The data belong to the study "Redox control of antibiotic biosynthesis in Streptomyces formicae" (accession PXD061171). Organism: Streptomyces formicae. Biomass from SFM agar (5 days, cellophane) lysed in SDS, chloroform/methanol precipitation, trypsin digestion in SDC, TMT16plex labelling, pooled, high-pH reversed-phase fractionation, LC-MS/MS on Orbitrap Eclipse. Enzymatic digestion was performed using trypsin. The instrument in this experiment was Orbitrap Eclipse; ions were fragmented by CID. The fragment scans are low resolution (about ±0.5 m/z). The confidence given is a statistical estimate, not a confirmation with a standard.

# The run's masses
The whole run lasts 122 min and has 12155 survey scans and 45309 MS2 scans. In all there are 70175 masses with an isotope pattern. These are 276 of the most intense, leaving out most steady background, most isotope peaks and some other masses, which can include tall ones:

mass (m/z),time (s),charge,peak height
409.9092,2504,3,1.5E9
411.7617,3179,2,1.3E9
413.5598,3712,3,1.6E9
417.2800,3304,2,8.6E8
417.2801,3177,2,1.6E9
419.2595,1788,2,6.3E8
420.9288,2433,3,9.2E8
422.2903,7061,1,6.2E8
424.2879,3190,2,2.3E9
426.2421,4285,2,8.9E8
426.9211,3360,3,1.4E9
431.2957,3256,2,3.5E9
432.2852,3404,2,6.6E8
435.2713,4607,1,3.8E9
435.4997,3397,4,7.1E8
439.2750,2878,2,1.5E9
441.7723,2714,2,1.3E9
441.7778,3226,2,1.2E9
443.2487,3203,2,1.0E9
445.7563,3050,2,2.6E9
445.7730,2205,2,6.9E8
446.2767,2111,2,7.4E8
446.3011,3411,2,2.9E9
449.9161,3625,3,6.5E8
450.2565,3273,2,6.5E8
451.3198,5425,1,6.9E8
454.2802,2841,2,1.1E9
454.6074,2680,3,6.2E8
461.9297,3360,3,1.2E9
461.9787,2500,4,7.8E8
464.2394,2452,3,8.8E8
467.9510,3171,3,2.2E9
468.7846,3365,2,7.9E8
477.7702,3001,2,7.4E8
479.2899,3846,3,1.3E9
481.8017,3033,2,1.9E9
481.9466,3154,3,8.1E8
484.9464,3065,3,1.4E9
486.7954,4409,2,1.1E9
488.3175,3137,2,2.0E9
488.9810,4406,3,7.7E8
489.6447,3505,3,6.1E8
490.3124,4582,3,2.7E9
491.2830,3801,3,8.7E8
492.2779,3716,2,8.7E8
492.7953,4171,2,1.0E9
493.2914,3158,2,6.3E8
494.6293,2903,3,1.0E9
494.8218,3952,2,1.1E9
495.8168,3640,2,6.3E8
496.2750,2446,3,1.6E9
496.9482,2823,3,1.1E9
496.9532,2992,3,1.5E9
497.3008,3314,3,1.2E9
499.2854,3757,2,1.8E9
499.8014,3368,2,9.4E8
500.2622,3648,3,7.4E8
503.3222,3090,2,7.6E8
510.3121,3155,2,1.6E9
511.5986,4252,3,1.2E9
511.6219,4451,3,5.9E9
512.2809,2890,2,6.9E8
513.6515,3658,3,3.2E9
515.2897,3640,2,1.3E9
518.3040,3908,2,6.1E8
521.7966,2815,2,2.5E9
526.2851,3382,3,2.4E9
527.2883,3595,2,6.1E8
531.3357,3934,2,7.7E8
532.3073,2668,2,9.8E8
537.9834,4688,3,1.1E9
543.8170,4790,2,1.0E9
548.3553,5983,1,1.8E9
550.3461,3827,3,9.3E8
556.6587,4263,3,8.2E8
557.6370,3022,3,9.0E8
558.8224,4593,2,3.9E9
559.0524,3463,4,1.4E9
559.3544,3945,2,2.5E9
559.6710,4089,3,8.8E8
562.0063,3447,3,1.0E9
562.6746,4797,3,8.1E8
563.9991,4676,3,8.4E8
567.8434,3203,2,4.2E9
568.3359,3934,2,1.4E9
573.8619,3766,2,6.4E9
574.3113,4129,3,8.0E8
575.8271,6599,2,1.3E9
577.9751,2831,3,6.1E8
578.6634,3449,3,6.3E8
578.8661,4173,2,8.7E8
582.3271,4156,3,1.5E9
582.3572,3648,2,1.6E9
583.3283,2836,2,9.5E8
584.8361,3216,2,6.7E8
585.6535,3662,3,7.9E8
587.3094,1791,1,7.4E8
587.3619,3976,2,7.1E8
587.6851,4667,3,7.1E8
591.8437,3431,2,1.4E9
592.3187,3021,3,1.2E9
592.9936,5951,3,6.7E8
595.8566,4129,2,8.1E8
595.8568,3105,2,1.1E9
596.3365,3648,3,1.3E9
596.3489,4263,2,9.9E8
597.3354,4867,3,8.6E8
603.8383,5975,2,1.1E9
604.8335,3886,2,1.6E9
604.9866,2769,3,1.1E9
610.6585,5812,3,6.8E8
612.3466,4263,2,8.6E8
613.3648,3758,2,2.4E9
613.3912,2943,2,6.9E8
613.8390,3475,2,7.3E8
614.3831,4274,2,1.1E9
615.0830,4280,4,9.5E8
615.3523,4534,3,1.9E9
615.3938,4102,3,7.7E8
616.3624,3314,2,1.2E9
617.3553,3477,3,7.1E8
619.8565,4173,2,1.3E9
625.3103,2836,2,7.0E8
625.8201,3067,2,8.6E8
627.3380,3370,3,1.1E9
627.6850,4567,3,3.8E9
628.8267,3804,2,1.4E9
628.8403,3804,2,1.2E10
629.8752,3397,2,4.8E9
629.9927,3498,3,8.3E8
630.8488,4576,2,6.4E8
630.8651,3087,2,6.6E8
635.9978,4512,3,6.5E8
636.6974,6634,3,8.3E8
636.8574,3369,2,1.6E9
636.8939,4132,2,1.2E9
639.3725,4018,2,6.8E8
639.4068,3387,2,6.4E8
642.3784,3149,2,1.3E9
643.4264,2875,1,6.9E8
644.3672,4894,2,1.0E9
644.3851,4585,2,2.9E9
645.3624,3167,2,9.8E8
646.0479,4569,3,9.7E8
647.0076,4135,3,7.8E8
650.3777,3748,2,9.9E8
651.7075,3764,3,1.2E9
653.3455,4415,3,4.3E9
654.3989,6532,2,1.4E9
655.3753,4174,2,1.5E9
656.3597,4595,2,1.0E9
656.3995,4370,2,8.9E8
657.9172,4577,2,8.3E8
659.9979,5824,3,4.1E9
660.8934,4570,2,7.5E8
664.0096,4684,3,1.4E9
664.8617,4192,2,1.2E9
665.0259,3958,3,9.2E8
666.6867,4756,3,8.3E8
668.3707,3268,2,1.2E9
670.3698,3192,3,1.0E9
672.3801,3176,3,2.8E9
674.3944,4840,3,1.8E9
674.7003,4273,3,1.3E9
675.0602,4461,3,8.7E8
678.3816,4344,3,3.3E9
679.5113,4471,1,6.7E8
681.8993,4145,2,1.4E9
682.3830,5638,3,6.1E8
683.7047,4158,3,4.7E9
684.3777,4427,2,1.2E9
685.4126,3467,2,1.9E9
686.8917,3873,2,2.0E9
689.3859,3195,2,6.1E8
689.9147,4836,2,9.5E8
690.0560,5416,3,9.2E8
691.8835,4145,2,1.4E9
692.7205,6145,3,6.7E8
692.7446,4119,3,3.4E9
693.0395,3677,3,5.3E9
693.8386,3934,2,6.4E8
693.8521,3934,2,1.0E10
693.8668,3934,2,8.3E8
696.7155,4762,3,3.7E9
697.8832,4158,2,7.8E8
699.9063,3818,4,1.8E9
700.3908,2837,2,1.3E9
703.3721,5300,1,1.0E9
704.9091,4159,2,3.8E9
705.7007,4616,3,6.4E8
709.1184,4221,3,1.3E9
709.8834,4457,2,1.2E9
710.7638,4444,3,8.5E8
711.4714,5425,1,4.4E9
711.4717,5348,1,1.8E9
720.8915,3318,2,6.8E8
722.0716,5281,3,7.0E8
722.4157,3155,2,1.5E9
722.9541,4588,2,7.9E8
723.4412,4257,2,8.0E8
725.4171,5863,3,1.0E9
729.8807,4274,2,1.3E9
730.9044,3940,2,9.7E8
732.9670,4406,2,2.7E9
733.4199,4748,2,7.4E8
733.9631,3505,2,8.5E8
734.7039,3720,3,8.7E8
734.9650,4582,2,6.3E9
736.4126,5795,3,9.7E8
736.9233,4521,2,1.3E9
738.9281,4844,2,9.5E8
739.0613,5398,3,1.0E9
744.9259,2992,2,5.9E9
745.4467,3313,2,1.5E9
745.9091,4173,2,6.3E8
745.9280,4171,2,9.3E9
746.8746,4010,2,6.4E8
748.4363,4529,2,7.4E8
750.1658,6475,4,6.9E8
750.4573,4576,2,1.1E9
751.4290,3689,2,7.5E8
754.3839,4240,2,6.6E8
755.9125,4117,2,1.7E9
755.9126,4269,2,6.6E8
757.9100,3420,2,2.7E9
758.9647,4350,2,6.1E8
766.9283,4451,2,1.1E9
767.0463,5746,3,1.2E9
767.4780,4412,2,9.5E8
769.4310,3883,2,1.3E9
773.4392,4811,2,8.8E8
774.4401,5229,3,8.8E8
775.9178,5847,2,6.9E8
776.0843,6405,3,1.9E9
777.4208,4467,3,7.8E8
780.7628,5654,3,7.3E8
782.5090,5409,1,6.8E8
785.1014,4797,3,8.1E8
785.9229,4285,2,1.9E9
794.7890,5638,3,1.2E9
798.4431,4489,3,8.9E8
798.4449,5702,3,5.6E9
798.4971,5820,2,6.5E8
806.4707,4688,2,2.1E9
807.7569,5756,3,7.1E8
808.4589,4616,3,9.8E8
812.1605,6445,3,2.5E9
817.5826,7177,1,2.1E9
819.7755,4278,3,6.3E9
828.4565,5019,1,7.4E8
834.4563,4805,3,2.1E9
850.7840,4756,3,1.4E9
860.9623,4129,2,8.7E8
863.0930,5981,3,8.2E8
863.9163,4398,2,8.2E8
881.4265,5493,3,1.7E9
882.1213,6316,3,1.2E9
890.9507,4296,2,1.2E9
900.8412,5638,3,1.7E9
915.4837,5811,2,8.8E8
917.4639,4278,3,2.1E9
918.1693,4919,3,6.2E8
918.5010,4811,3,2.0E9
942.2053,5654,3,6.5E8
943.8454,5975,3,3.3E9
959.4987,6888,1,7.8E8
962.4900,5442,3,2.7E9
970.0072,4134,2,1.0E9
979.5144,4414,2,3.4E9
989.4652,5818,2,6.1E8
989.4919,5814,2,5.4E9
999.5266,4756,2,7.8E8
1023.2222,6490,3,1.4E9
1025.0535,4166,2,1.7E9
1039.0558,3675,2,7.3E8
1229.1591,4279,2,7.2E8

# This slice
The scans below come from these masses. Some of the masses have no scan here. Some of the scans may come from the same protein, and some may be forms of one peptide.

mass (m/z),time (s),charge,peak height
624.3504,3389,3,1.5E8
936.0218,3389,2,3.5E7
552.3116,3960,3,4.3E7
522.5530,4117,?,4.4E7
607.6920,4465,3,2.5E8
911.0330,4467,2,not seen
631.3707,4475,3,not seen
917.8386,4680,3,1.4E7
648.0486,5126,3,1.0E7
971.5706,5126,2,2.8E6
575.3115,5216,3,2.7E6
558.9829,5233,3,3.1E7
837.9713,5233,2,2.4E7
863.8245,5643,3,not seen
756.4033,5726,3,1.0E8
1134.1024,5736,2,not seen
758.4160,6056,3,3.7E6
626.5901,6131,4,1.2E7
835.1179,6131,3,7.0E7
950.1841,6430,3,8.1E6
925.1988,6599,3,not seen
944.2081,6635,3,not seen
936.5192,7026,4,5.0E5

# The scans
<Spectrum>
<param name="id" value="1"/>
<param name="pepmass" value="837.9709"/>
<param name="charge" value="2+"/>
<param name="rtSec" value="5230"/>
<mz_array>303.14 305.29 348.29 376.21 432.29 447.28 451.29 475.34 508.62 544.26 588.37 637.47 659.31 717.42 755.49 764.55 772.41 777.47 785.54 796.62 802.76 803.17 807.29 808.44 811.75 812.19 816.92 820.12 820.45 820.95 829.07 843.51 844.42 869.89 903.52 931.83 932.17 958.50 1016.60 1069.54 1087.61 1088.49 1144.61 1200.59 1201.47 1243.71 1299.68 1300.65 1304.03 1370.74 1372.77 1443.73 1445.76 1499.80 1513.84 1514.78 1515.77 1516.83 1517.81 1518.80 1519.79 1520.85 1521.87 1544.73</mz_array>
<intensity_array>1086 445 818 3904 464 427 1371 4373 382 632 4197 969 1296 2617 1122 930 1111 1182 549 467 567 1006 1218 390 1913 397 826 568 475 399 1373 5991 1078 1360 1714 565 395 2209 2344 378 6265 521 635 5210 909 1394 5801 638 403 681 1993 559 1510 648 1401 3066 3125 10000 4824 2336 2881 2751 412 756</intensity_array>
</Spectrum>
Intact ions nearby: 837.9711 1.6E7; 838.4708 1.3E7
Proposed sequence: (tmtpro)-AVIEDALAGVEAGR [very high, 99%]
Fragment matches: y3 303.14, a1 348.29, b1 376.21, y4 432.29, a2 447.28, b2 475.34, y11++ 544.26, b3 or y6 588.37, y7 659.31, b4 717.42, y8-NH3 755.49, y8 772.41, precursor-H2O++ 829.07, y9 843.51, y9 isotope 844.42, b6 903.52, y10 958.50, b7 1016.60, y11 or b8 1087.61, b9 1144.61, y12 1200.59, y12 isotope 1201.47, b10 1243.71, y13 1299.68, y13 isotope 1300.65, b11 1372.77, b12 1443.73

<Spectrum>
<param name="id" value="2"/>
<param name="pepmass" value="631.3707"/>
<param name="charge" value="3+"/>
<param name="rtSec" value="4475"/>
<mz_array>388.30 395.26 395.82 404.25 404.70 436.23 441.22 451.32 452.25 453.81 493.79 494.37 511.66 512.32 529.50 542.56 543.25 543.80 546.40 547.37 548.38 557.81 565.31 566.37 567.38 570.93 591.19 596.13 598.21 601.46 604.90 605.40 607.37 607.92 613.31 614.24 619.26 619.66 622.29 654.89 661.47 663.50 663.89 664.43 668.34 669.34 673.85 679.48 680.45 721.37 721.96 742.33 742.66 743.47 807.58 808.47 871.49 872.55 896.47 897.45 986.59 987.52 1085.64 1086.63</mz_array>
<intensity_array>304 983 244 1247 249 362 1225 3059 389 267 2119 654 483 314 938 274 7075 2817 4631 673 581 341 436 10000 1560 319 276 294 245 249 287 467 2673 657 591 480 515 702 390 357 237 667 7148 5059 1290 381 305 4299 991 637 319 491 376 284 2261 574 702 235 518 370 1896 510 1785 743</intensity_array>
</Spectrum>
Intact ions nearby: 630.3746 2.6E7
Proposed sequence: (tmtpro)-AGIPVEDVQLDK(tmtpro) [very high, 99%]
Fragment matches: y4++ 404.25, y1 451.32, y1 isotope 452.25, b7++ 493.79, b8++ 543.25, b3 546.40, b3 isotope 547.37, y2 566.37, y2 isotope 567.38, b9++ 607.37, y3-H2O 661.47, b10++ 663.89, y3 679.48, y3 isotope 680.45, y4 807.58, y4 isotope 808.47, b6 871.49, b6 isotope 872.55, b7 986.59, b7 isotope 987.52, b8 1085.64, b8 isotope 1086.63

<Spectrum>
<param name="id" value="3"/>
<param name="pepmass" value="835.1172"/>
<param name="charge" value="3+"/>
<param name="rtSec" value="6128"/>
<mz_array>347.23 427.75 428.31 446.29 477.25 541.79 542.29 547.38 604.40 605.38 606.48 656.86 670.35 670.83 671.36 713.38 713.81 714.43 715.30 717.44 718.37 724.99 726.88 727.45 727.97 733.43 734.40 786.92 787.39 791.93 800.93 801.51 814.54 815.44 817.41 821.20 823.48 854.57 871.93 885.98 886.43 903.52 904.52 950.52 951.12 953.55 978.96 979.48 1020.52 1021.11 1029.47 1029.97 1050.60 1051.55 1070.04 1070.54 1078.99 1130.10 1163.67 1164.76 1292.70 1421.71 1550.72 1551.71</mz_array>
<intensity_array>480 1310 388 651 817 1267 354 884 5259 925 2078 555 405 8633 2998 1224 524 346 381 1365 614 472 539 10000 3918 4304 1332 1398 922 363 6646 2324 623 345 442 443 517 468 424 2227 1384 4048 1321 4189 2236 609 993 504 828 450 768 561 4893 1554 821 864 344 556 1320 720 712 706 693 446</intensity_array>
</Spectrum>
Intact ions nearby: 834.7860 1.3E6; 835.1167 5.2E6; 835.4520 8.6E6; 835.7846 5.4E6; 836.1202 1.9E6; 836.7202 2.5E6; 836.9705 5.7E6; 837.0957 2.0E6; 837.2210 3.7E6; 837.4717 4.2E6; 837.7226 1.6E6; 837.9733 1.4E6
Proposed sequence: (tmtpro)-LALDHVEEELFAVEGTVTAR [very high, 99%]
Fragment matches: y3 347.23, b5++ 427.75, y4 446.29, b6++ 477.25, b7++ 541.79, y5 547.38, y6 604.40, y6 isotope 605.38, b8++ 606.48, b9++ 670.83, b4 717.44, b4 isotope 718.37, b10++ 727.45, y7 733.43, y7 isotope 734.40, b11-H2O++ 791.93, b11++ 800.93, y8-H2O 814.54, b5 854.57, b13++ 885.98, y9 903.52, y9 isotope 904.52, b14++ 950.52, b6 953.55, b15++ 978.96, b16-H2O++ 1020.52, b16++ 1029.47, y10 1050.60, y10 isotope 1051.55, b17-H2O++ 1070.04, b18++ 1130.10, y11 1163.67, y11 isotope 1164.76, y12 1292.70, y13 1421.71, y14 1550.72, y14 isotope 1551.71

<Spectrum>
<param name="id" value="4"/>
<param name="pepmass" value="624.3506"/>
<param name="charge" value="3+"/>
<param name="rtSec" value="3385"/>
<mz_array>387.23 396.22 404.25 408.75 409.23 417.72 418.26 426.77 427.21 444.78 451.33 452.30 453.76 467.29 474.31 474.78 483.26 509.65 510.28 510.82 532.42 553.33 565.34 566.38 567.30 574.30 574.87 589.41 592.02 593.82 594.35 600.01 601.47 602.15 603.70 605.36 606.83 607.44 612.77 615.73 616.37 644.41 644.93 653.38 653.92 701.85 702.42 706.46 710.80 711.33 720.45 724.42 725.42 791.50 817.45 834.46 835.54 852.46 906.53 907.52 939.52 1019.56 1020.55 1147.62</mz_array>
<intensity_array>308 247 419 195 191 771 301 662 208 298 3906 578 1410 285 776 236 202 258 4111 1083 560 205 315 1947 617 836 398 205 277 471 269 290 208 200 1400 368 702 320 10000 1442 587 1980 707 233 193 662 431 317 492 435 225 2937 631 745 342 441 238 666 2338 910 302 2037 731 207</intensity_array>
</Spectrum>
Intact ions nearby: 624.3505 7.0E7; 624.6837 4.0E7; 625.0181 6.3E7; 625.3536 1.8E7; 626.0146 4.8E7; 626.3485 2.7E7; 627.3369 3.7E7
Proposed sequence: (tmtpro)-VGASTADLQTGDK(tmtpro) [very high, 99%]
Fragment matches: b6++ 396.22, b1 404.25, y1 451.33, y1 isotope 452.30, b7++ 453.76, y6++ 483.26, b8++ 510.28, b3 532.42, y2 566.38, b9++ 574.30, y3-H2O 605.36, b10-H2O++ 615.73, b11-H2O++ 644.41, b11++ 653.38, b5 720.45, y4 724.42, b6 791.50, y5-H2O 834.46, y5 852.46, b7 906.53, b7 isotope 907.52, b8 1019.56, b8 isotope 1020.55, b9 1147.62

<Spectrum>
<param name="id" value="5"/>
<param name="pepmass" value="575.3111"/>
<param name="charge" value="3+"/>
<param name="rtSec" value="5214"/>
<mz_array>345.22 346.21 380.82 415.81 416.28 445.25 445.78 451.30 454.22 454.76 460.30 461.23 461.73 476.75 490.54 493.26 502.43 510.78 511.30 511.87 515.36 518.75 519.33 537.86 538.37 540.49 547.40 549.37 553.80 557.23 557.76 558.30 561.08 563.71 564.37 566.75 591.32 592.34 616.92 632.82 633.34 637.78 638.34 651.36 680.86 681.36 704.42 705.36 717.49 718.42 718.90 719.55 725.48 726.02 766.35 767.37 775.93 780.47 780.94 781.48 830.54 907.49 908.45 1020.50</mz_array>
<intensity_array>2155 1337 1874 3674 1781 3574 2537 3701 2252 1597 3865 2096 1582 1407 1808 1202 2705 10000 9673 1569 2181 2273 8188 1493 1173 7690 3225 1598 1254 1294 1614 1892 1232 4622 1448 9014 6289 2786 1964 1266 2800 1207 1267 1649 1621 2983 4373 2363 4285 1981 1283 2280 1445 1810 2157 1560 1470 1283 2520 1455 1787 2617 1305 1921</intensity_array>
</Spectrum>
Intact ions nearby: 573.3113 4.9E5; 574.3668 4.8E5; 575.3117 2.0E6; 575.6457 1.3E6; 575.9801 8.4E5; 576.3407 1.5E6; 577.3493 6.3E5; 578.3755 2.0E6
Proposed sequence: (tmtpro)-GVDTTELIMDGLR [high, 90%]
Fragment matches: y3 345.22, b6-H2O++ 445.25, b6++ 454.22, y4 460.30, b7++ 510.78, b3-H2O or b8-H2O++ 558.30, y5 591.32, y5 isotope 592.34, y6 704.42, y6 isotope 705.36, b11++ 718.90, b6 907.49, b6 isotope 908.45, b7 1020.50

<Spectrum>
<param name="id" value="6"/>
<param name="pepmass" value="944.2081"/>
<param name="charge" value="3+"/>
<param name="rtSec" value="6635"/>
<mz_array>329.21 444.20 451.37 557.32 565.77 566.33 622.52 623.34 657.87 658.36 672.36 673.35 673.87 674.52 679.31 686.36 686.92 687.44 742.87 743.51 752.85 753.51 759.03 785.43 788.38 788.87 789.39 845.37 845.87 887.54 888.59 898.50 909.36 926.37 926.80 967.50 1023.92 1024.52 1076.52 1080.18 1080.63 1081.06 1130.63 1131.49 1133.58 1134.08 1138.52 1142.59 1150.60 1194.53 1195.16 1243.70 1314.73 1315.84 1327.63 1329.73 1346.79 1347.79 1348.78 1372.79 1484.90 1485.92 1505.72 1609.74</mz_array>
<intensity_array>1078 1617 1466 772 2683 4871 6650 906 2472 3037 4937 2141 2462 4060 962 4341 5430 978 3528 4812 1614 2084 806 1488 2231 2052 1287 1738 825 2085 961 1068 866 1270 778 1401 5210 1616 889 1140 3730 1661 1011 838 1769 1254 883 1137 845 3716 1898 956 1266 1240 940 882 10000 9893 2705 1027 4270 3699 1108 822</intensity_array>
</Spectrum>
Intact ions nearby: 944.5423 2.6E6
Relative to scan 2, this peptide measures about 938.51 Da heavier. Shared peaks include that scan's y1, y2 and y3. Shifted by that mass, divided by the ion's charge: that scan's b3 to 1484.90 (b12 here), b9++ to 1076.52 (b18++ here).
Proposed sequence: (tmtpro)-GLAEIVNEIAGIPVEDVQLDK(tmtpro) [very high, 99%]
Fragment matches: y1 451.37, y2 566.33, b9++ 622.52, b10++ 658.36, y9++ 673.87, y3 679.31, b11++ 686.36, b12++ 742.87, y11++ 759.03, y12-H2O++ 785.43, b5 788.38, b6 887.54, b18++ 1076.52, b8 1130.63, b8 isotope 1131.49, y7-NH3 or b19++ 1133.58, y7 1150.60, b9 1243.70, b10 1314.73, b10 isotope 1315.84, y9-NH3 1329.73, y9 1346.79, y9 isotope 1347.79, b12 1484.90, b12 isotope 1485.92

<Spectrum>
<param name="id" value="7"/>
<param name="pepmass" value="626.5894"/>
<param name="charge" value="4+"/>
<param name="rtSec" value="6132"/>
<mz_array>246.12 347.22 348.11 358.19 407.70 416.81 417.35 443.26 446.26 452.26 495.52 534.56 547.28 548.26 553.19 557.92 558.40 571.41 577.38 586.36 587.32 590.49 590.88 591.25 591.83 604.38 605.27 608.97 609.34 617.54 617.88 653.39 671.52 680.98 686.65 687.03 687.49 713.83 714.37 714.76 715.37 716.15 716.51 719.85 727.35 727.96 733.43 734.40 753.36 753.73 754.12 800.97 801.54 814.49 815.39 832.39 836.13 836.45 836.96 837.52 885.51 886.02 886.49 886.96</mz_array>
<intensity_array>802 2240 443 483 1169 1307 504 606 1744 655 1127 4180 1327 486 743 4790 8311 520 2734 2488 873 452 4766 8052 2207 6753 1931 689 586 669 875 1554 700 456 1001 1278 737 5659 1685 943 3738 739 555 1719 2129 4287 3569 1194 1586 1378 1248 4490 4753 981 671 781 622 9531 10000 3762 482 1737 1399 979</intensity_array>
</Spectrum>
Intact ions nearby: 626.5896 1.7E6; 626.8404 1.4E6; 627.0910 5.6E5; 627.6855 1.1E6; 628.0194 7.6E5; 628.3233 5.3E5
Same neutral mass as scan 3, at another charge and at about the same time. Shared peaks include that scan's b10++, b11++, b13++, y3, y4, y5, y6 and y7.
Proposed sequence: (tmtpro)-LALDHVEEELFAVEGTVTAR [high, 90%]
Fragment matches: y2 246.12, y3 347.22, y8++ 416.81, y4 446.26, y9++ 452.26, y5 547.28, y5 isotope 548.26, y6-H2O 586.36, y6-H2O isotope 587.32, y6 604.38, y6 isotope 605.27, b10++ 727.35, y7 733.43, y7 isotope 734.40, b11++ 800.97, y8-H2O 814.49, y8 832.39, b12++ 836.45, b13++ 886.02

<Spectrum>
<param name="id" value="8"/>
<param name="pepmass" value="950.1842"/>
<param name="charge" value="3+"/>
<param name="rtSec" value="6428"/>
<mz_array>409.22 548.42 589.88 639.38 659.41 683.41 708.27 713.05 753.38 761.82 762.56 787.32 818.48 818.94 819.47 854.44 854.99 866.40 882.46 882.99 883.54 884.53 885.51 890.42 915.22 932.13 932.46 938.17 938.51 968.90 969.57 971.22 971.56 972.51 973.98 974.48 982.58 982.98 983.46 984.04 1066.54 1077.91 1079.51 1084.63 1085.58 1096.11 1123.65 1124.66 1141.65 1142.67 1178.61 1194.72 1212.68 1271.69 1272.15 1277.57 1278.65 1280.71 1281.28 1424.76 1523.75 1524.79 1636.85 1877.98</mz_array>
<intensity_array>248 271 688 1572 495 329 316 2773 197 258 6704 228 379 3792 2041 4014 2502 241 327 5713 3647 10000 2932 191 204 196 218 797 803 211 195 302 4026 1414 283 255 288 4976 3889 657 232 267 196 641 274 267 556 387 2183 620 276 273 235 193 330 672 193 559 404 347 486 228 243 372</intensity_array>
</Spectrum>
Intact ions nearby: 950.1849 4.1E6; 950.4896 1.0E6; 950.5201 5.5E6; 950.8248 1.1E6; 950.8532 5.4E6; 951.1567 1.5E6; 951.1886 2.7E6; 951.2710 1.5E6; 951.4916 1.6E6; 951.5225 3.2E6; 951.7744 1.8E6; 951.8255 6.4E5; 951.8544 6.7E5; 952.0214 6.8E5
Proposed sequence: (tmtpro)-GVATDTDDVVFVLAGLSPGAGSLIGGR [very high, 99%]
Fragment matches: b10++ 639.38, y7 659.41, y16++ 713.05, b12++ 762.56, y9 787.32, b13++ 818.94, b14++ 854.44, b15++ 882.99, y10 884.53, y11 971.56, y11 isotope 972.51, b17++ 982.98, y12-H2O 1066.54, b8 1079.51, y12 1084.63, y12 isotope 1085.58, y13-H2O 1123.65, y13 1141.65, y13 isotope 1142.67, b9 1178.61, y14 1212.68, b10 1277.57, b10 isotope 1278.65, b24++ 1280.71, b12 1523.75, b12 isotope 1524.79, b13 1636.85, b16 1877.98

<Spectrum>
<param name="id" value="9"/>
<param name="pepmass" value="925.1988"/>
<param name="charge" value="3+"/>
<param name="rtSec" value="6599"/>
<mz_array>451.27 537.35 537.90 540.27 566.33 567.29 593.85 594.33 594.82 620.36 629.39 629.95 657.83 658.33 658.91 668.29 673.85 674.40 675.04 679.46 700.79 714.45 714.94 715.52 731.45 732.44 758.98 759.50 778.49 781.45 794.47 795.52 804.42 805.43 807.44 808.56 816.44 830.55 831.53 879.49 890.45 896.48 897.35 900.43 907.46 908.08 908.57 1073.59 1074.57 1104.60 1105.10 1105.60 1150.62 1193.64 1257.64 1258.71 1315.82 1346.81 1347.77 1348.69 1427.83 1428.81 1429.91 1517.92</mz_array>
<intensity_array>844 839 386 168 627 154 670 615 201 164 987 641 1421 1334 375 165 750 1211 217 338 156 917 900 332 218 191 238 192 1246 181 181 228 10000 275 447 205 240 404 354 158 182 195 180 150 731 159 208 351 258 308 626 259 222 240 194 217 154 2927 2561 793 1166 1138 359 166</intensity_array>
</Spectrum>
Relative to scan 6, this peptide measures about 57.03 Da lighter. The peaks in common include scan 6's y1, y2, y3, y7, y9, y9++ and y11++. Shifted by that mass, divided by the ion's charge: scan 6's b5 to 731.45 (b4 here), b6 to 830.55 (b5 here), b8 to 1073.59 (b7 here), b10++ to 629.39 (b9++ here), b11++ to 657.83 (b10++ here).
Proposed sequence: (tmtpro)-LAEIVNEIAGIPVEDVQLDK(tmtpro) [very high, 99%]
Fragment matches: y1 451.27, b7++ 537.35, y2 566.33, y2 isotope 567.29, b9++ 629.39, b10++ 657.83, y9++ 673.85, y3 679.46, b11++ 714.45, b4 731.45, y11++ 758.98, b13-NH3++ 804.42, y4 807.44, y4 isotope 808.56, b5 830.55, b7 1073.59, b7 isotope 1074.57, b18++ 1104.60, y7 1150.62, y9 1346.81, y9 isotope 1347.77, b11 1427.83, b11 isotope 1428.81

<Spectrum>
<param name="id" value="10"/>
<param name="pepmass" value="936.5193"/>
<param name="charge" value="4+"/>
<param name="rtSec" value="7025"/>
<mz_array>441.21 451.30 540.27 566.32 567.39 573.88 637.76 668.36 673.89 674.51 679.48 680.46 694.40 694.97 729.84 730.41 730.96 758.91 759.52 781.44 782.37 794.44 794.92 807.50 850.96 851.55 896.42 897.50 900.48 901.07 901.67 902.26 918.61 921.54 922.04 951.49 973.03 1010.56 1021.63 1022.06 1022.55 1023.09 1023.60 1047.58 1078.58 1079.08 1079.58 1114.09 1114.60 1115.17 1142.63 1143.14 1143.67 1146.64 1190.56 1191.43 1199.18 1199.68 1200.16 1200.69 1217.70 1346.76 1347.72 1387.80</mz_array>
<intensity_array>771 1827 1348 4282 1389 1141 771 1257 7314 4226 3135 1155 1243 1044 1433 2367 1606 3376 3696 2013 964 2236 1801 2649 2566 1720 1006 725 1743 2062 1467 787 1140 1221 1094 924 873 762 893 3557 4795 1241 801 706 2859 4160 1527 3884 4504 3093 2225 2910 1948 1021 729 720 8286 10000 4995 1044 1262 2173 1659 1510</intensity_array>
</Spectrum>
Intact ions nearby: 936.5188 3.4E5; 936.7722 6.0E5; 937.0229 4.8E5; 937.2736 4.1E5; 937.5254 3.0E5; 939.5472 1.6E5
Against scan 6, this peptide measures about 912.45 Da heavier. Recurring here: scan 6's y1, y2, y3, y9, y9++ and y11++. Shifted by that mass, divided by the ion's charge: that scan's b10++ to 1114.60 (b19++ here), b11++ to 1142.63 (b20++ here), b12++ to 1199.18 (b21++ here).
Proposed sequence: (tmtpro)-AATQEEIVAGLAEIVNEIAGIPVEDVQLDK(tmtpro) [very high, 99%]
Fragment matches: y1 451.30, y2 566.32, y2 isotope 567.39, b10++ 637.76, y9++ 673.89, y3 679.48, y3 isotope 680.46, y11++ 758.91, y12++ or b13++ 794.44, y4 807.50, y13++ or b14++ 850.96, b15++ 900.48, y15++ 973.03, y6 1021.63, y16++ or b17++ 1022.06, b7 1047.58, y17++ or b18++ 1078.58, b19++ 1114.60, b20++ 1142.63, b8 1146.64, b21++ 1199.18, b9 1217.70, y9 1346.76, y9 isotope 1347.72, b11 1387.80

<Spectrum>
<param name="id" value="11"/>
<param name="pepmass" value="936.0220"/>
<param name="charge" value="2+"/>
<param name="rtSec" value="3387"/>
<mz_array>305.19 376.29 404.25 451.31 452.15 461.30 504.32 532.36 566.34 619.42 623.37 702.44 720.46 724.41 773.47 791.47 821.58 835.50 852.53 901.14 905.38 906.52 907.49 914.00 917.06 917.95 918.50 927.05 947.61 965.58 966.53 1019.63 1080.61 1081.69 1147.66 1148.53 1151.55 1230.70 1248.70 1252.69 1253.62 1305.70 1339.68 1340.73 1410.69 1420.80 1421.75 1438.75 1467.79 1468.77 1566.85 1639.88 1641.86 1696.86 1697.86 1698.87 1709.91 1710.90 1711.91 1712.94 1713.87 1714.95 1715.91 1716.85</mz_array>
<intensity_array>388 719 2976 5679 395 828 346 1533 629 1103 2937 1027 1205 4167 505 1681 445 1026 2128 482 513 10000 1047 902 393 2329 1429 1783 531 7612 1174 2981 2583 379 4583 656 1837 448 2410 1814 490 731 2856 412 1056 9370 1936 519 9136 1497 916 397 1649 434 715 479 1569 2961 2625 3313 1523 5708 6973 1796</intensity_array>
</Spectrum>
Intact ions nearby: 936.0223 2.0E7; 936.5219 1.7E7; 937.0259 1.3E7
Same neutral mass as scan 4, at another charge and at about the same time. The peaks in common include that scan's b6, b7, b8, b9, y1, y2, y4 and y5.
Proposed sequence: (tmtpro)-VGASTADLQTGDK(tmtpro) [very high, 99%]
Fragment matches: a1 376.29, b1 404.25, y1 451.31, y1 isotope 452.15, b2 461.30, a3 504.32, b3 532.36, y2 566.34, b4 619.42, y3 623.37, b5-H2O 702.44, b5 720.46, y4 724.41, b6-H2O 773.47, b6 791.47, y5-NH3 835.50, y5 852.53, b7 906.52, b7 isotope 907.49, precursor-H2O++ 927.05, y6-H2O 947.61, y6 965.58, y6 isotope 966.53, b8 1019.63, y7 1080.61, y7 isotope 1081.69, b9 1147.66, b9 isotope 1148.53, y8 1151.55, b10-H2O 1230.70, b10 1248.70, y9 1252.69, y9 isotope 1253.62, b11 1305.70, y10 1339.68, y10 isotope 1340.73, y11 1410.69, b12 1420.80, b12 isotope 1421.75, y12 1467.79, y12 isotope 1468.77

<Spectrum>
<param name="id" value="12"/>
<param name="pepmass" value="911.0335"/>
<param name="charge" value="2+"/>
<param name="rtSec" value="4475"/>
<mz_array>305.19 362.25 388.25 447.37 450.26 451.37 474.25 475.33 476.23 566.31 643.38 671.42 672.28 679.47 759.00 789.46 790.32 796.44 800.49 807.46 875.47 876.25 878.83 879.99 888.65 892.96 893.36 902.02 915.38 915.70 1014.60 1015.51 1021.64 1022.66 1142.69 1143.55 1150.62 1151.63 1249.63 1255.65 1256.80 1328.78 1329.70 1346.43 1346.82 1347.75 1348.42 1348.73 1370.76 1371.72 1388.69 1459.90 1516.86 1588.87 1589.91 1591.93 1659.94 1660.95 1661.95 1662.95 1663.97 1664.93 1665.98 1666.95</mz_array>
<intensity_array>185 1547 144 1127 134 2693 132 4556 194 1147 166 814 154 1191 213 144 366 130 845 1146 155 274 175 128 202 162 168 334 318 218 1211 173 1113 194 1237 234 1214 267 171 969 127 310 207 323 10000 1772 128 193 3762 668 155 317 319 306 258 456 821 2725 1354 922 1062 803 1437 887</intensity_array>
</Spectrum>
Compared with scan 2, the neutral mass is about 71.04 Da lighter. Recurring here: scan 2's y1, y2, y3 and y4. Moved by the same mass: scan 2's b3 to 475.33 (b2 here), b6 to 800.49 (b5 here), b7 to 915.38 (b6 here), b8 to 1014.60 (b7 here).
Proposed sequence: (tmtpro)-GIPVEDVQLDK(tmtpro) [very high, 99%]
Fragment matches: b1 362.25, a2 447.37, y1 451.37, b2 475.33, b2 isotope 476.23, y2 566.31, b4 671.42, b4 isotope 672.28, y3 679.47, y4-NH3 790.32, b5 800.49, y4 807.46, y5-H2O 888.65, precursor-H2O++ 902.02, b6 915.38, b7 1014.60, b7 isotope 1015.51, y6 1021.64, y6 isotope 1022.66, b8 1142.69, b8 isotope 1143.55, y7 1150.62, y7 isotope 1151.63, b9 1255.65, b9 isotope 1256.80, y9-H2O 1328.78, y9 1346.82, y9 isotope 1347.75, b10 1370.76, b10 isotope 1371.72, y10 1459.90

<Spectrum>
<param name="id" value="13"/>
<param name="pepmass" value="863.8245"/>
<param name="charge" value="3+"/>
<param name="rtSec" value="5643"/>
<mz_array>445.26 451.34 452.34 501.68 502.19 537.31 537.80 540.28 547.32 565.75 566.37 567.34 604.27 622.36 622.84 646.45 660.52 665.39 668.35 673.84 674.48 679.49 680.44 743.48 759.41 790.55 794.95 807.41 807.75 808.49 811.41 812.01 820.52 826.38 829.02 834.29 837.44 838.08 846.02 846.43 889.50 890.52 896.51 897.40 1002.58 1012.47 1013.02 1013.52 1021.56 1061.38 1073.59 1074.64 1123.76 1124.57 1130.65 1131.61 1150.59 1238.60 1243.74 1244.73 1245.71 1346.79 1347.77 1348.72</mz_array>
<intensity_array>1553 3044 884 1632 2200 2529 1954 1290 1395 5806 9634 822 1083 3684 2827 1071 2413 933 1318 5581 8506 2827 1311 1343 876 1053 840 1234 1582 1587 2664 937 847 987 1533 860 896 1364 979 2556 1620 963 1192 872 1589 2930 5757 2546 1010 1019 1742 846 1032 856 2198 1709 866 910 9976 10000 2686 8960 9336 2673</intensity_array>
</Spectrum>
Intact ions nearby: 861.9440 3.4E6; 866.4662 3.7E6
Relative to scan 9, this peptide measures about 184.12 Da lighter. Shared peaks include that scan's y1, y2, y3, y4, y7, y9, y9++ and y11++. Moved by the same mass, divided by the ion's charge: that scan's b4 to 547.32 (b2 here), b5 to 646.45 (b3 here), b7 to 889.50 (b5 here), b11 to 1243.74 (b9 here), b11++ to 622.36 (b9++ here).
Proposed sequence: (tmtpro)-EIVNEIAGIPVEDVQLDK(tmtpro) [very high, 99%]
Fragment matches: y1 451.34, y1 isotope 452.34, b2 547.32, y2 566.37, y2 isotope 567.34, b9++ 622.36, b3 646.45, y9++ 673.84, y3 679.49, y3 isotope 680.44, b4-NH3 743.48, y11++ 759.41, y12++ 794.95, y4 807.41, b5 889.50, b5 isotope 890.52, b6 1002.58, b16++ 1013.02, y6 1021.56, b7 1073.59, b7 isotope 1074.64, b8 1130.65, b8 isotope 1131.61, y7 1150.59, b9 1243.74, y9 1346.79, y9 isotope 1347.77

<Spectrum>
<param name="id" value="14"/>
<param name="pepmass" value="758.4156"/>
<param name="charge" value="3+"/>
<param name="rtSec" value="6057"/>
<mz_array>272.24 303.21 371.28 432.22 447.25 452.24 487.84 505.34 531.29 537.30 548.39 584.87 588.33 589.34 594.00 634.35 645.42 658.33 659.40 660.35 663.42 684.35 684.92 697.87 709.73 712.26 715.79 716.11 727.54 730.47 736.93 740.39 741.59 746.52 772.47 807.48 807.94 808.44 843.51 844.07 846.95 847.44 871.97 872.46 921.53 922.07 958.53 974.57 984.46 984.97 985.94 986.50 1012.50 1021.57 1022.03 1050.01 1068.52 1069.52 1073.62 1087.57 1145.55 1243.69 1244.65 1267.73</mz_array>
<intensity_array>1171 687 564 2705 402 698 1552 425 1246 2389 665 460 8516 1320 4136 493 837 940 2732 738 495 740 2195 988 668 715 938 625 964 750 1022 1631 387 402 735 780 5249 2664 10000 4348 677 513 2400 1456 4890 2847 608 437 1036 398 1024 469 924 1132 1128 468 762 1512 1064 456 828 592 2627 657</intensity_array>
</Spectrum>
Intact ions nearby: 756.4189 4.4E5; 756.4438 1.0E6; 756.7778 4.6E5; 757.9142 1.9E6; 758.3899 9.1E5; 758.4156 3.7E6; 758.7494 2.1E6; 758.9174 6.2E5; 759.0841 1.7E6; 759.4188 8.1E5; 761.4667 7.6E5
Compared with scan 1, the neutral mass is about 598.30 Da heavier. Shared peaks include scan 1's y3, y4, y7, y8, y9 and y10. Moved by the same mass: scan 1's b1 to 974.57 (b7 here), b2 to 1073.62 (b8 here).
Proposed sequence: (tmtpro)-VTPTEAAVIEDALAGVEAGR [very high, 99%]
Fragment matches: y3 303.21, y4 432.22, b7++ 487.84, b2 505.34, y5 531.29, b8++ 537.30, y6 588.33, y6 isotope 589.34, b9++ 594.00, b10++ 658.33, y7 659.40, y7 isotope 660.35, b11++ 715.79, y8 772.47, b13++ 807.94, y9 843.51, b15++ 871.97, b16++ 921.53, y10 958.53, b7 974.57, b17++ 985.94, b18-H2O++ 1012.50, b18++ 1021.57, b19++ 1050.01, y11-H2O 1069.52, b8 1073.62, y11 1087.57

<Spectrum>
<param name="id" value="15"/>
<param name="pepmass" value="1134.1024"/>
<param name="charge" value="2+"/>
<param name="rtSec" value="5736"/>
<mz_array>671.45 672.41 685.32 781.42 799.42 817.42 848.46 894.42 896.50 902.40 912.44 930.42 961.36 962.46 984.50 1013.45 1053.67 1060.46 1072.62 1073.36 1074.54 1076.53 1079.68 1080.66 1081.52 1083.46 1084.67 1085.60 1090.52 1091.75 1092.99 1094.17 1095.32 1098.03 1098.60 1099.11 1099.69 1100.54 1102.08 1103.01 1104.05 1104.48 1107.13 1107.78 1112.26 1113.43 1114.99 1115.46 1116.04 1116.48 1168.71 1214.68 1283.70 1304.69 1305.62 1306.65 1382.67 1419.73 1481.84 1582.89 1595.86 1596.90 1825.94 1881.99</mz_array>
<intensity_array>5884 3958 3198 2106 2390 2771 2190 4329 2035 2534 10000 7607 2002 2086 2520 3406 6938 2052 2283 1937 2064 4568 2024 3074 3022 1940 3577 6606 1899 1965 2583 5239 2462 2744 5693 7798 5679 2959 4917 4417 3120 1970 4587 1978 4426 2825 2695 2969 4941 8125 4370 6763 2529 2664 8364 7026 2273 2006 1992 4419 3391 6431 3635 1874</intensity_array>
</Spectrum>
Proposed sequence: (tmtpro)-HGADTVVDDLGALLAEGGRP [high, 90%]
Fragment matches: b4 685.32, b7 984.50, y11 1053.67, y12 1168.71, b9 1214.68, y13 1283.70, y14 1382.67, y15 1481.84, y16 1582.89, y19 1825.94, b16 1881.99

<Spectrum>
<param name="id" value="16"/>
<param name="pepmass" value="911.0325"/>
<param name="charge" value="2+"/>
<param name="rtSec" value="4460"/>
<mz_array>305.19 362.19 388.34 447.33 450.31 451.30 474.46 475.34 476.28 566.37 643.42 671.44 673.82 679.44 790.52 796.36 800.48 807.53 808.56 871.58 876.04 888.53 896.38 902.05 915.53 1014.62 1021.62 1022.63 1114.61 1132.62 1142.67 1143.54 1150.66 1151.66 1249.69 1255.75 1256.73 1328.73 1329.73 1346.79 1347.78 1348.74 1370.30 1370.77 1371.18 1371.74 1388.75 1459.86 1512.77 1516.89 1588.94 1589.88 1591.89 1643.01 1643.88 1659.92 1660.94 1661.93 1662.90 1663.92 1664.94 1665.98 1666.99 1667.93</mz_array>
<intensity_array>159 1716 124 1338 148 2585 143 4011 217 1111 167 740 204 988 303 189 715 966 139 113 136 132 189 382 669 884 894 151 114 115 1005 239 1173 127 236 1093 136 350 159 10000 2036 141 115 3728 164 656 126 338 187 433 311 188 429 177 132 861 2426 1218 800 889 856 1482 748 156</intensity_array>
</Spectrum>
The same precursor as scan 12 and at about the same time. The peaks in common include that scan's y1, y2, y3, y4, y6, y7, y9 and y10.
Proposed sequence: (tmtpro)-GIPVEDVQLDK(tmtpro) [very high, 99%]
Fragment matches: b1 362.19, a2 447.33, y1 451.30, b2 475.34, b2 isotope 476.28, y2 566.37, b4 671.44, y9++ 673.82, y3 679.44, y4-NH3 790.52, b5 800.48, y4 807.53, y4 isotope 808.56, precursor-H2O++ 902.05, b6 915.53, b7 1014.62, y6 1021.62, y6 isotope 1022.63, b8 1142.67, b8 isotope 1143.54, y7 1150.66, y7 isotope 1151.66, y8 1249.69, b9 1255.75, b9 isotope 1256.73, y9-H2O 1328.73, y9 1346.79, y9 isotope 1347.78, b10 1370.77, y10 1459.86

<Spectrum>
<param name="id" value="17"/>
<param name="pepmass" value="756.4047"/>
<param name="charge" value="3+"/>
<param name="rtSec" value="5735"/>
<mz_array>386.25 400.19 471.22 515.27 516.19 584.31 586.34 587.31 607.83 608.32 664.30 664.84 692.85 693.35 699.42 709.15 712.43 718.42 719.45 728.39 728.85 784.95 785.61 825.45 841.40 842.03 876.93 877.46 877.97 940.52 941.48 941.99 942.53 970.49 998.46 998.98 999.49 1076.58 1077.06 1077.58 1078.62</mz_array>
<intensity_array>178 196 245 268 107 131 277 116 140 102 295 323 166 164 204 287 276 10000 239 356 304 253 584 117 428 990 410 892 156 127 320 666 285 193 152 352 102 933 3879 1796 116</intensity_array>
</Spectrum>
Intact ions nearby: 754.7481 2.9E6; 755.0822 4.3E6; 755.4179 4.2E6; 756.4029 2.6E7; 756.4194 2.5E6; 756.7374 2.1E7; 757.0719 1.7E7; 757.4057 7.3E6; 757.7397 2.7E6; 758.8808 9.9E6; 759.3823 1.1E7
Proposed sequence: (tmtpro)-HGADTVVDDLGALLAEGGRP [high, 90%]
Fragment matches: y5 515.27, y5 isotope 516.19, y6 586.34, y6 isotope 587.31, b10++ 664.30, y7 699.42, b19+++ 718.42, b12++ 728.39, b13++ 784.95, b15++ 877.46, y10 940.52, b16++ 941.48, b19++ 1077.06

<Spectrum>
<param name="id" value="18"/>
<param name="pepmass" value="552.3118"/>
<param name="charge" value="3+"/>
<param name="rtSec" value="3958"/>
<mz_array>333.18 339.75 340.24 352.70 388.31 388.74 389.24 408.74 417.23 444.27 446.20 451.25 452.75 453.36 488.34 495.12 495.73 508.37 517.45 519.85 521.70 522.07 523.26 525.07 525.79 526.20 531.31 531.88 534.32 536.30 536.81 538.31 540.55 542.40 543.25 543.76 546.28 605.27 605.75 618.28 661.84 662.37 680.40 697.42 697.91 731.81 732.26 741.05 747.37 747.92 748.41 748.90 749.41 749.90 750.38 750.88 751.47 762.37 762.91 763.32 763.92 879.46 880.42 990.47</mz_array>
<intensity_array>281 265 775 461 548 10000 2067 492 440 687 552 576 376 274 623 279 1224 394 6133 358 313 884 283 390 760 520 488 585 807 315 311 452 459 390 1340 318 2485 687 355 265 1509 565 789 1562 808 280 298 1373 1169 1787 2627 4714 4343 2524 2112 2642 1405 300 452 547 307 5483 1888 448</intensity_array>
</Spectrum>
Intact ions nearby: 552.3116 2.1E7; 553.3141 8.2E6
Proposed sequence: (tmtpro)-SRLDGAASFLASR [very high, 99%]
Fragment matches: y3 333.18, b4++ 388.74, y4 446.20, b7++ 488.34, b8++ 531.88, b10++ 661.84, y6 680.40, b11++ 697.42, b12++ 741.05, a4 748.41, y9 879.46, y9 isotope 880.42

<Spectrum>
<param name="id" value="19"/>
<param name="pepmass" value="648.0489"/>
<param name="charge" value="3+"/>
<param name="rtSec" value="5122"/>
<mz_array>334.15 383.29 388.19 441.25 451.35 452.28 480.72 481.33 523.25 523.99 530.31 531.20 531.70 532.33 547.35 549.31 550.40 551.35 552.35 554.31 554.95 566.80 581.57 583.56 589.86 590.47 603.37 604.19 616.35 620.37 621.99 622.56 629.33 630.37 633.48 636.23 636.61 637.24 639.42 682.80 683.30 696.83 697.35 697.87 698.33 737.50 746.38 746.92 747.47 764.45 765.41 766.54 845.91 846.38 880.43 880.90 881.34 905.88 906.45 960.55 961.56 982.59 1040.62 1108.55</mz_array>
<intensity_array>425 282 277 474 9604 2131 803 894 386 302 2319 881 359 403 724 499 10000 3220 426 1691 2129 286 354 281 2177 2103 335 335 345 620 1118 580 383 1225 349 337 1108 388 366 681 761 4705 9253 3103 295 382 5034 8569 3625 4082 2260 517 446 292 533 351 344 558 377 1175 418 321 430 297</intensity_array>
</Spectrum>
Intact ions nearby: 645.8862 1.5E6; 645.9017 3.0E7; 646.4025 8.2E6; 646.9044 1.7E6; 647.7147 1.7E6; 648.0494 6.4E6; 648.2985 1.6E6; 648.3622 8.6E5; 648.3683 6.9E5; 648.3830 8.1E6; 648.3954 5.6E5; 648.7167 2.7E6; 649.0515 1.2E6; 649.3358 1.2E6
Proposed sequence: (tmtpro)-AM(ox)LQPVFADVVK(tmtpro) [very high, 98%]
Fragment matches: y1 451.35, y1 isotope 452.28, b6++ 480.72, b2 523.25, y2 550.40, y2 isotope 551.35, b7++ 554.31, y8++ or b8++ 589.86, b10++ 697.35, b11++ 746.38, y4 or b4 764.45, b6 960.55, b6 isotope 961.56, y6 982.59

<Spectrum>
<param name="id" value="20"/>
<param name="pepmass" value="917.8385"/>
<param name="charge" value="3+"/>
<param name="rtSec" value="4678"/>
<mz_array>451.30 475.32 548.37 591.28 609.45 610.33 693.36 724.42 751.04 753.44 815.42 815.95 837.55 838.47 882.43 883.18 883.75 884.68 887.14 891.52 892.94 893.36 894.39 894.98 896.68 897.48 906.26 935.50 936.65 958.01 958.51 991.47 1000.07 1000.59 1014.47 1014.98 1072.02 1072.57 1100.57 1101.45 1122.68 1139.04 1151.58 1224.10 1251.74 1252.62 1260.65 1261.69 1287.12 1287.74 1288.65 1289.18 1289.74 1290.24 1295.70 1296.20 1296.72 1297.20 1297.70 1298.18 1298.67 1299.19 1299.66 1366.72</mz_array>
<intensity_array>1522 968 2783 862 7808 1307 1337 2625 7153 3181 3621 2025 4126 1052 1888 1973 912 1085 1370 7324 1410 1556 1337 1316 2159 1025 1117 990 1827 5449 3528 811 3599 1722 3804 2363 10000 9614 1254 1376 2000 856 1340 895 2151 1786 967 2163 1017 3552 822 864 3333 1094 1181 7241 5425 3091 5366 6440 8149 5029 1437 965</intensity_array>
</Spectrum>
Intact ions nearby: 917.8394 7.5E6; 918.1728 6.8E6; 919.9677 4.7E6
Proposed sequence: (tmtpro)-AVYDEAK(tmtpro)DEWVLDGTK(tmtpro) [very high, 99%]
Fragment matches: y1 451.30, b2 475.32, y3 609.45, b7++ 693.36, y4 724.42, b8++ 751.04, b4 753.44, b9++ 815.42, y5 837.55, y5 isotope 838.47, b5 882.43, b6-H2O or y11++ 935.50, y6 936.65, b11++ 958.01, y12++ 1000.07, b12++ 1014.47, b13++ 1072.02, b14++ 1100.57, y7 1122.68, y14++ 1139.04, b15++ 1151.58, y8 1251.74, y8 isotope 1252.62, y9 1366.72

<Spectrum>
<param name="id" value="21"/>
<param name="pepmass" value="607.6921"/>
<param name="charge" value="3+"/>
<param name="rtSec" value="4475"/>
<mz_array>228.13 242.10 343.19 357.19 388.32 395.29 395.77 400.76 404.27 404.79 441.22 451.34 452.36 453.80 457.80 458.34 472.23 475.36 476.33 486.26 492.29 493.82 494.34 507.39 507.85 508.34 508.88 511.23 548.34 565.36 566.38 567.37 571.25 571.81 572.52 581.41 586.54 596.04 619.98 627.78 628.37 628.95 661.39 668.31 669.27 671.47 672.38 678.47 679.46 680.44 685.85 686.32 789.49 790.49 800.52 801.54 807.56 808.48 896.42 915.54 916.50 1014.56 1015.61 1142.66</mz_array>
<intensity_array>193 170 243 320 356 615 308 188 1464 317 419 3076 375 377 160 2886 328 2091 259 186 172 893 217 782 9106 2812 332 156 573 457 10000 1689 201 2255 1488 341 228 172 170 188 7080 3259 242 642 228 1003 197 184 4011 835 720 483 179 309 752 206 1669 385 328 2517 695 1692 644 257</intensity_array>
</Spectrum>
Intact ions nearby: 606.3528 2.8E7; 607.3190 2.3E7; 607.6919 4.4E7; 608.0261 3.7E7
Same neutral mass as scan 12, in a different charge state and at about the same time. The peaks in common include that scan's b5, b6, b7, b8, y1, y2, y3 and y4.
Proposed sequence: (tmtpro)-GIPVEDVQLDK(tmtpro) [very high, 99%]
Fragment matches: y4++ 404.27, y1 451.34, y1 isotope 452.36, y5++ 453.80, b6++ 458.34, b2 475.36, b2 isotope 476.33, b7++ 507.85, y2-H2O 548.34, y2 566.38, y2 isotope 567.37, b8++ 571.81, b9++ 628.37, y3-H2O 661.39, b4 671.47, b4 isotope 672.38, y3 679.46, y3 isotope 680.44, b10++ 685.85, y4-NH3 790.49, b5 800.52, b5 isotope 801.54, y4 807.56, y4 isotope 808.48, b6 915.54, b6 isotope 916.50, b7 1014.56, b7 isotope 1015.61, b8 1142.66

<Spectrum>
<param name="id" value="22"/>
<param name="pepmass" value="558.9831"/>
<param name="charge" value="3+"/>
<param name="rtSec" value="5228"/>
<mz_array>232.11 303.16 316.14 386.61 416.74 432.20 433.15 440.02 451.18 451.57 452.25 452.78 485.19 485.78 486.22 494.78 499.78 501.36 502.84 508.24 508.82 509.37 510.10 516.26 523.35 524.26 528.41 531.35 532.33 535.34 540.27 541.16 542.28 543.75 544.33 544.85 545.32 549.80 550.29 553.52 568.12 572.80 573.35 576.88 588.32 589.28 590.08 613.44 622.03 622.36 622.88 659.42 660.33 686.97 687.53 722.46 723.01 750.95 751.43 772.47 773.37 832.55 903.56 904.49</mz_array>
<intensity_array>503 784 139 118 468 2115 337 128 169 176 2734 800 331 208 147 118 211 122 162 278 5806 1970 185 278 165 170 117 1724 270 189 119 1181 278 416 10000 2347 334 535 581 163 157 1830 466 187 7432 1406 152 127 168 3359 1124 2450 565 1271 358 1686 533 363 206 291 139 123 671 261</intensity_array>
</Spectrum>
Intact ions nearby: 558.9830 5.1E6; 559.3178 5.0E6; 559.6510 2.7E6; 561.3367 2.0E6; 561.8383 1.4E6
The same neutral mass as scan 1, at another charge and at about the same time. The peaks in common include that scan's b6, y3, y4, y7 and y8.
Proposed sequence: (tmtpro)-AVIEDALAGVEAGR [very high, 99%]
Fragment matches: y2 232.11, y3 303.16, y4 432.20, y4 isotope 433.15, b6++ 452.25, b7-H2O++ 499.78, b7++ 508.82, y5 531.35, y5 isotope 532.33, y11++ or b8++ 544.33, b9++ 572.80, y6 588.32, y6 isotope 589.28, b10++ 622.36, y7 659.42, y7 isotope 660.33, b11++ 686.97, b12++ 722.46, b13++ 750.95, y8 772.47, y8 isotope 773.37, b6 903.56, b6 isotope 904.49

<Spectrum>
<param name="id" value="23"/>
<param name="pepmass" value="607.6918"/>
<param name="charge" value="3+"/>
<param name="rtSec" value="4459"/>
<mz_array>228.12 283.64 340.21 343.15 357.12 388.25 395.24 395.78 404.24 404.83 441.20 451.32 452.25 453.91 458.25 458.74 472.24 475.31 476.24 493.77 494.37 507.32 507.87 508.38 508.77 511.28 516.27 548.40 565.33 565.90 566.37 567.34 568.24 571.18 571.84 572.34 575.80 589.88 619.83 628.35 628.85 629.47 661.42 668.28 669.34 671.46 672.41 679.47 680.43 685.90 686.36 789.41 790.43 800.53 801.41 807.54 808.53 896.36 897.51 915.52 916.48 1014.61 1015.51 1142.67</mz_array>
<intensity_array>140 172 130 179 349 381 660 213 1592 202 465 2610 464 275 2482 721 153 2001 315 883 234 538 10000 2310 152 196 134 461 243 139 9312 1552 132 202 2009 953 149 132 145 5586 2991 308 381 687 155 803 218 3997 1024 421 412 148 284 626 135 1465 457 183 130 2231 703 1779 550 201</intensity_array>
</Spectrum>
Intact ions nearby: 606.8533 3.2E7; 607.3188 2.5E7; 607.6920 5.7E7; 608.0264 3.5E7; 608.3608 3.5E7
The same precursor as scan 21 and at about the same time. The peaks in common include scan 21's b9++, b10++, y1, y2, y3, y4, y4++ and y5++.
Proposed sequence: (tmtpro)-GIPVEDVQLDK(tmtpro) [very high, 99%]
Fragment matches: y4++ 404.24, y1 451.32, y1 isotope 452.25, y5++ 453.91, b6++ 458.25, b2 475.31, b2 isotope 476.24, b7++ 507.87, y2-H2O 548.40, y2 566.37, y2 isotope 567.34, b8++ 571.84, b9++ 628.35, y3-H2O 661.42, b4 671.46, b4 isotope 672.41, y3 679.47, y3 isotope 680.43, b10++ 685.90, y4-NH3 790.43, b5 800.53, b5 isotope 801.41, y4 807.54, y4 isotope 808.53, b6 915.52, b6 isotope 916.48, b7 1014.61, b7 isotope 1015.51, b8 1142.67

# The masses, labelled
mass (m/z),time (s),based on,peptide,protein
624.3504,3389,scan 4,(tmtpro)-VGASTADLQTGDK(tmtpro),D-alanyl-D-alanine carboxypeptidase (A0A291QL29)
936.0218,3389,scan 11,(tmtpro)-VGASTADLQTGDK(tmtpro),D-alanyl-D-alanine carboxypeptidase (A0A291QL29)
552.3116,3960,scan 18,(tmtpro)-SRLDGAASFLASR,Beta-phosphoglucomutase (A0A291QL20)
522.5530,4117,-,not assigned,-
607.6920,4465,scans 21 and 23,(tmtpro)-GIPVEDVQLDK(tmtpro),acpP
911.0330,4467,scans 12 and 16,(tmtpro)-GIPVEDVQLDK(tmtpro),acpP
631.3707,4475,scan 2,(tmtpro)-AGIPVEDVQLDK(tmtpro),acpP
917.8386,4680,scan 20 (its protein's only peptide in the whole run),(tmtpro)-AVYDEAK(tmtpro)DEWVLDGTK(tmtpro),Butyryl-CoA dehydrogenase (A0A291Q0U5) (rests on one peptide)
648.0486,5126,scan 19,(tmtpro)-AM(ox)LQPVFADVVK(tmtpro),D-alanyl-D-alanine carboxypeptidase (A0A291QL29)
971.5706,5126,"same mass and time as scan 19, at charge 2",(tmtpro)-AM(ox)LQPVFADVVK(tmtpro),D-alanyl-D-alanine carboxypeptidase (A0A291QL29)
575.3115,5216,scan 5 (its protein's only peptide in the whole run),(tmtpro)-GVDTTELIMDGLR,Acyl-CoA dehydrogenase family protein (A0ABY3WM27) (rests on one peptide)
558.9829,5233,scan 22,(tmtpro)-AVIEDALAGVEAGR,Beta-phosphoglucomutase (A0A291QL20)
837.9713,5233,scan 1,(tmtpro)-AVIEDALAGVEAGR,Beta-phosphoglucomutase (A0A291QL20)
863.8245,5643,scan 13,(tmtpro)-EIVNEIAGIPVEDVQLDK(tmtpro),acpP
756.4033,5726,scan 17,(tmtpro)-HGADTVVDDLGALLAEGGRP,Beta-phosphoglucomutase (A0A291QL20)
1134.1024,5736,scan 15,(tmtpro)-HGADTVVDDLGALLAEGGRP,Beta-phosphoglucomutase (A0A291QL20)
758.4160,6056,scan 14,(tmtpro)-VTPTEAAVIEDALAGVEAGR,Beta-phosphoglucomutase (A0A291QL20)
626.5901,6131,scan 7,(tmtpro)-LALDHVEEELFAVEGTVTAR,"N-acetylglucosamine-6P-responsive transcriptional repressor NagC, ROK family (A0A291Q1N2)"
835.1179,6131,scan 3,(tmtpro)-LALDHVEEELFAVEGTVTAR,"N-acetylglucosamine-6P-responsive transcriptional repressor NagC, ROK family (A0A291Q1N2)"
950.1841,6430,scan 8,(tmtpro)-GVATDTDDVVFVLAGLSPGAGSLIGGR,"N-acetylglucosamine-6P-responsive transcriptional repressor NagC, ROK family (A0A291Q1N2)"
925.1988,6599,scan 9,(tmtpro)-LAEIVNEIAGIPVEDVQLDK(tmtpro),acpP
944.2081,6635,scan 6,(tmtpro)-GLAEIVNEIAGIPVEDVQLDK(tmtpro),acpP
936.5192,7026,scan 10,(tmtpro)-AATQEEIVAGLAEIVNEIAGIPVEDVQLDK(tmtpro),acpP

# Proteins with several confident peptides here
- Scans 1, 14, 15, 17, 18 and 22: 4 peptides of Beta-phosphoglucomutase (KY5_7209, A0A291QL20). These scans cover residues 67-79, 182-201 and 226-245 of its 245 residues.
- Scans 2, 6, 9, 10, 12, 13, 16, 21 and 23: 6 peptides of Acyl carrier protein (acpP, A0A291Q7K8). These scans cover residues 2-31 of its 82 residues.
- Scans 3, 7 and 8: 2 peptides of N-acetylglucosamine-6P-responsive transcriptional repressor NagC, ROK family (KY5_0415, A0A291Q1N2). These scans cover residues 208-234 and 365-384 of its 385 residues.
- Scans 4, 11 and 19: 2 peptides of D-alanyl-D-alanine carboxypeptidase (KY5_7512, A0A291QL29). These scans cover residues 163-175 and 257-268 of its 352 residues.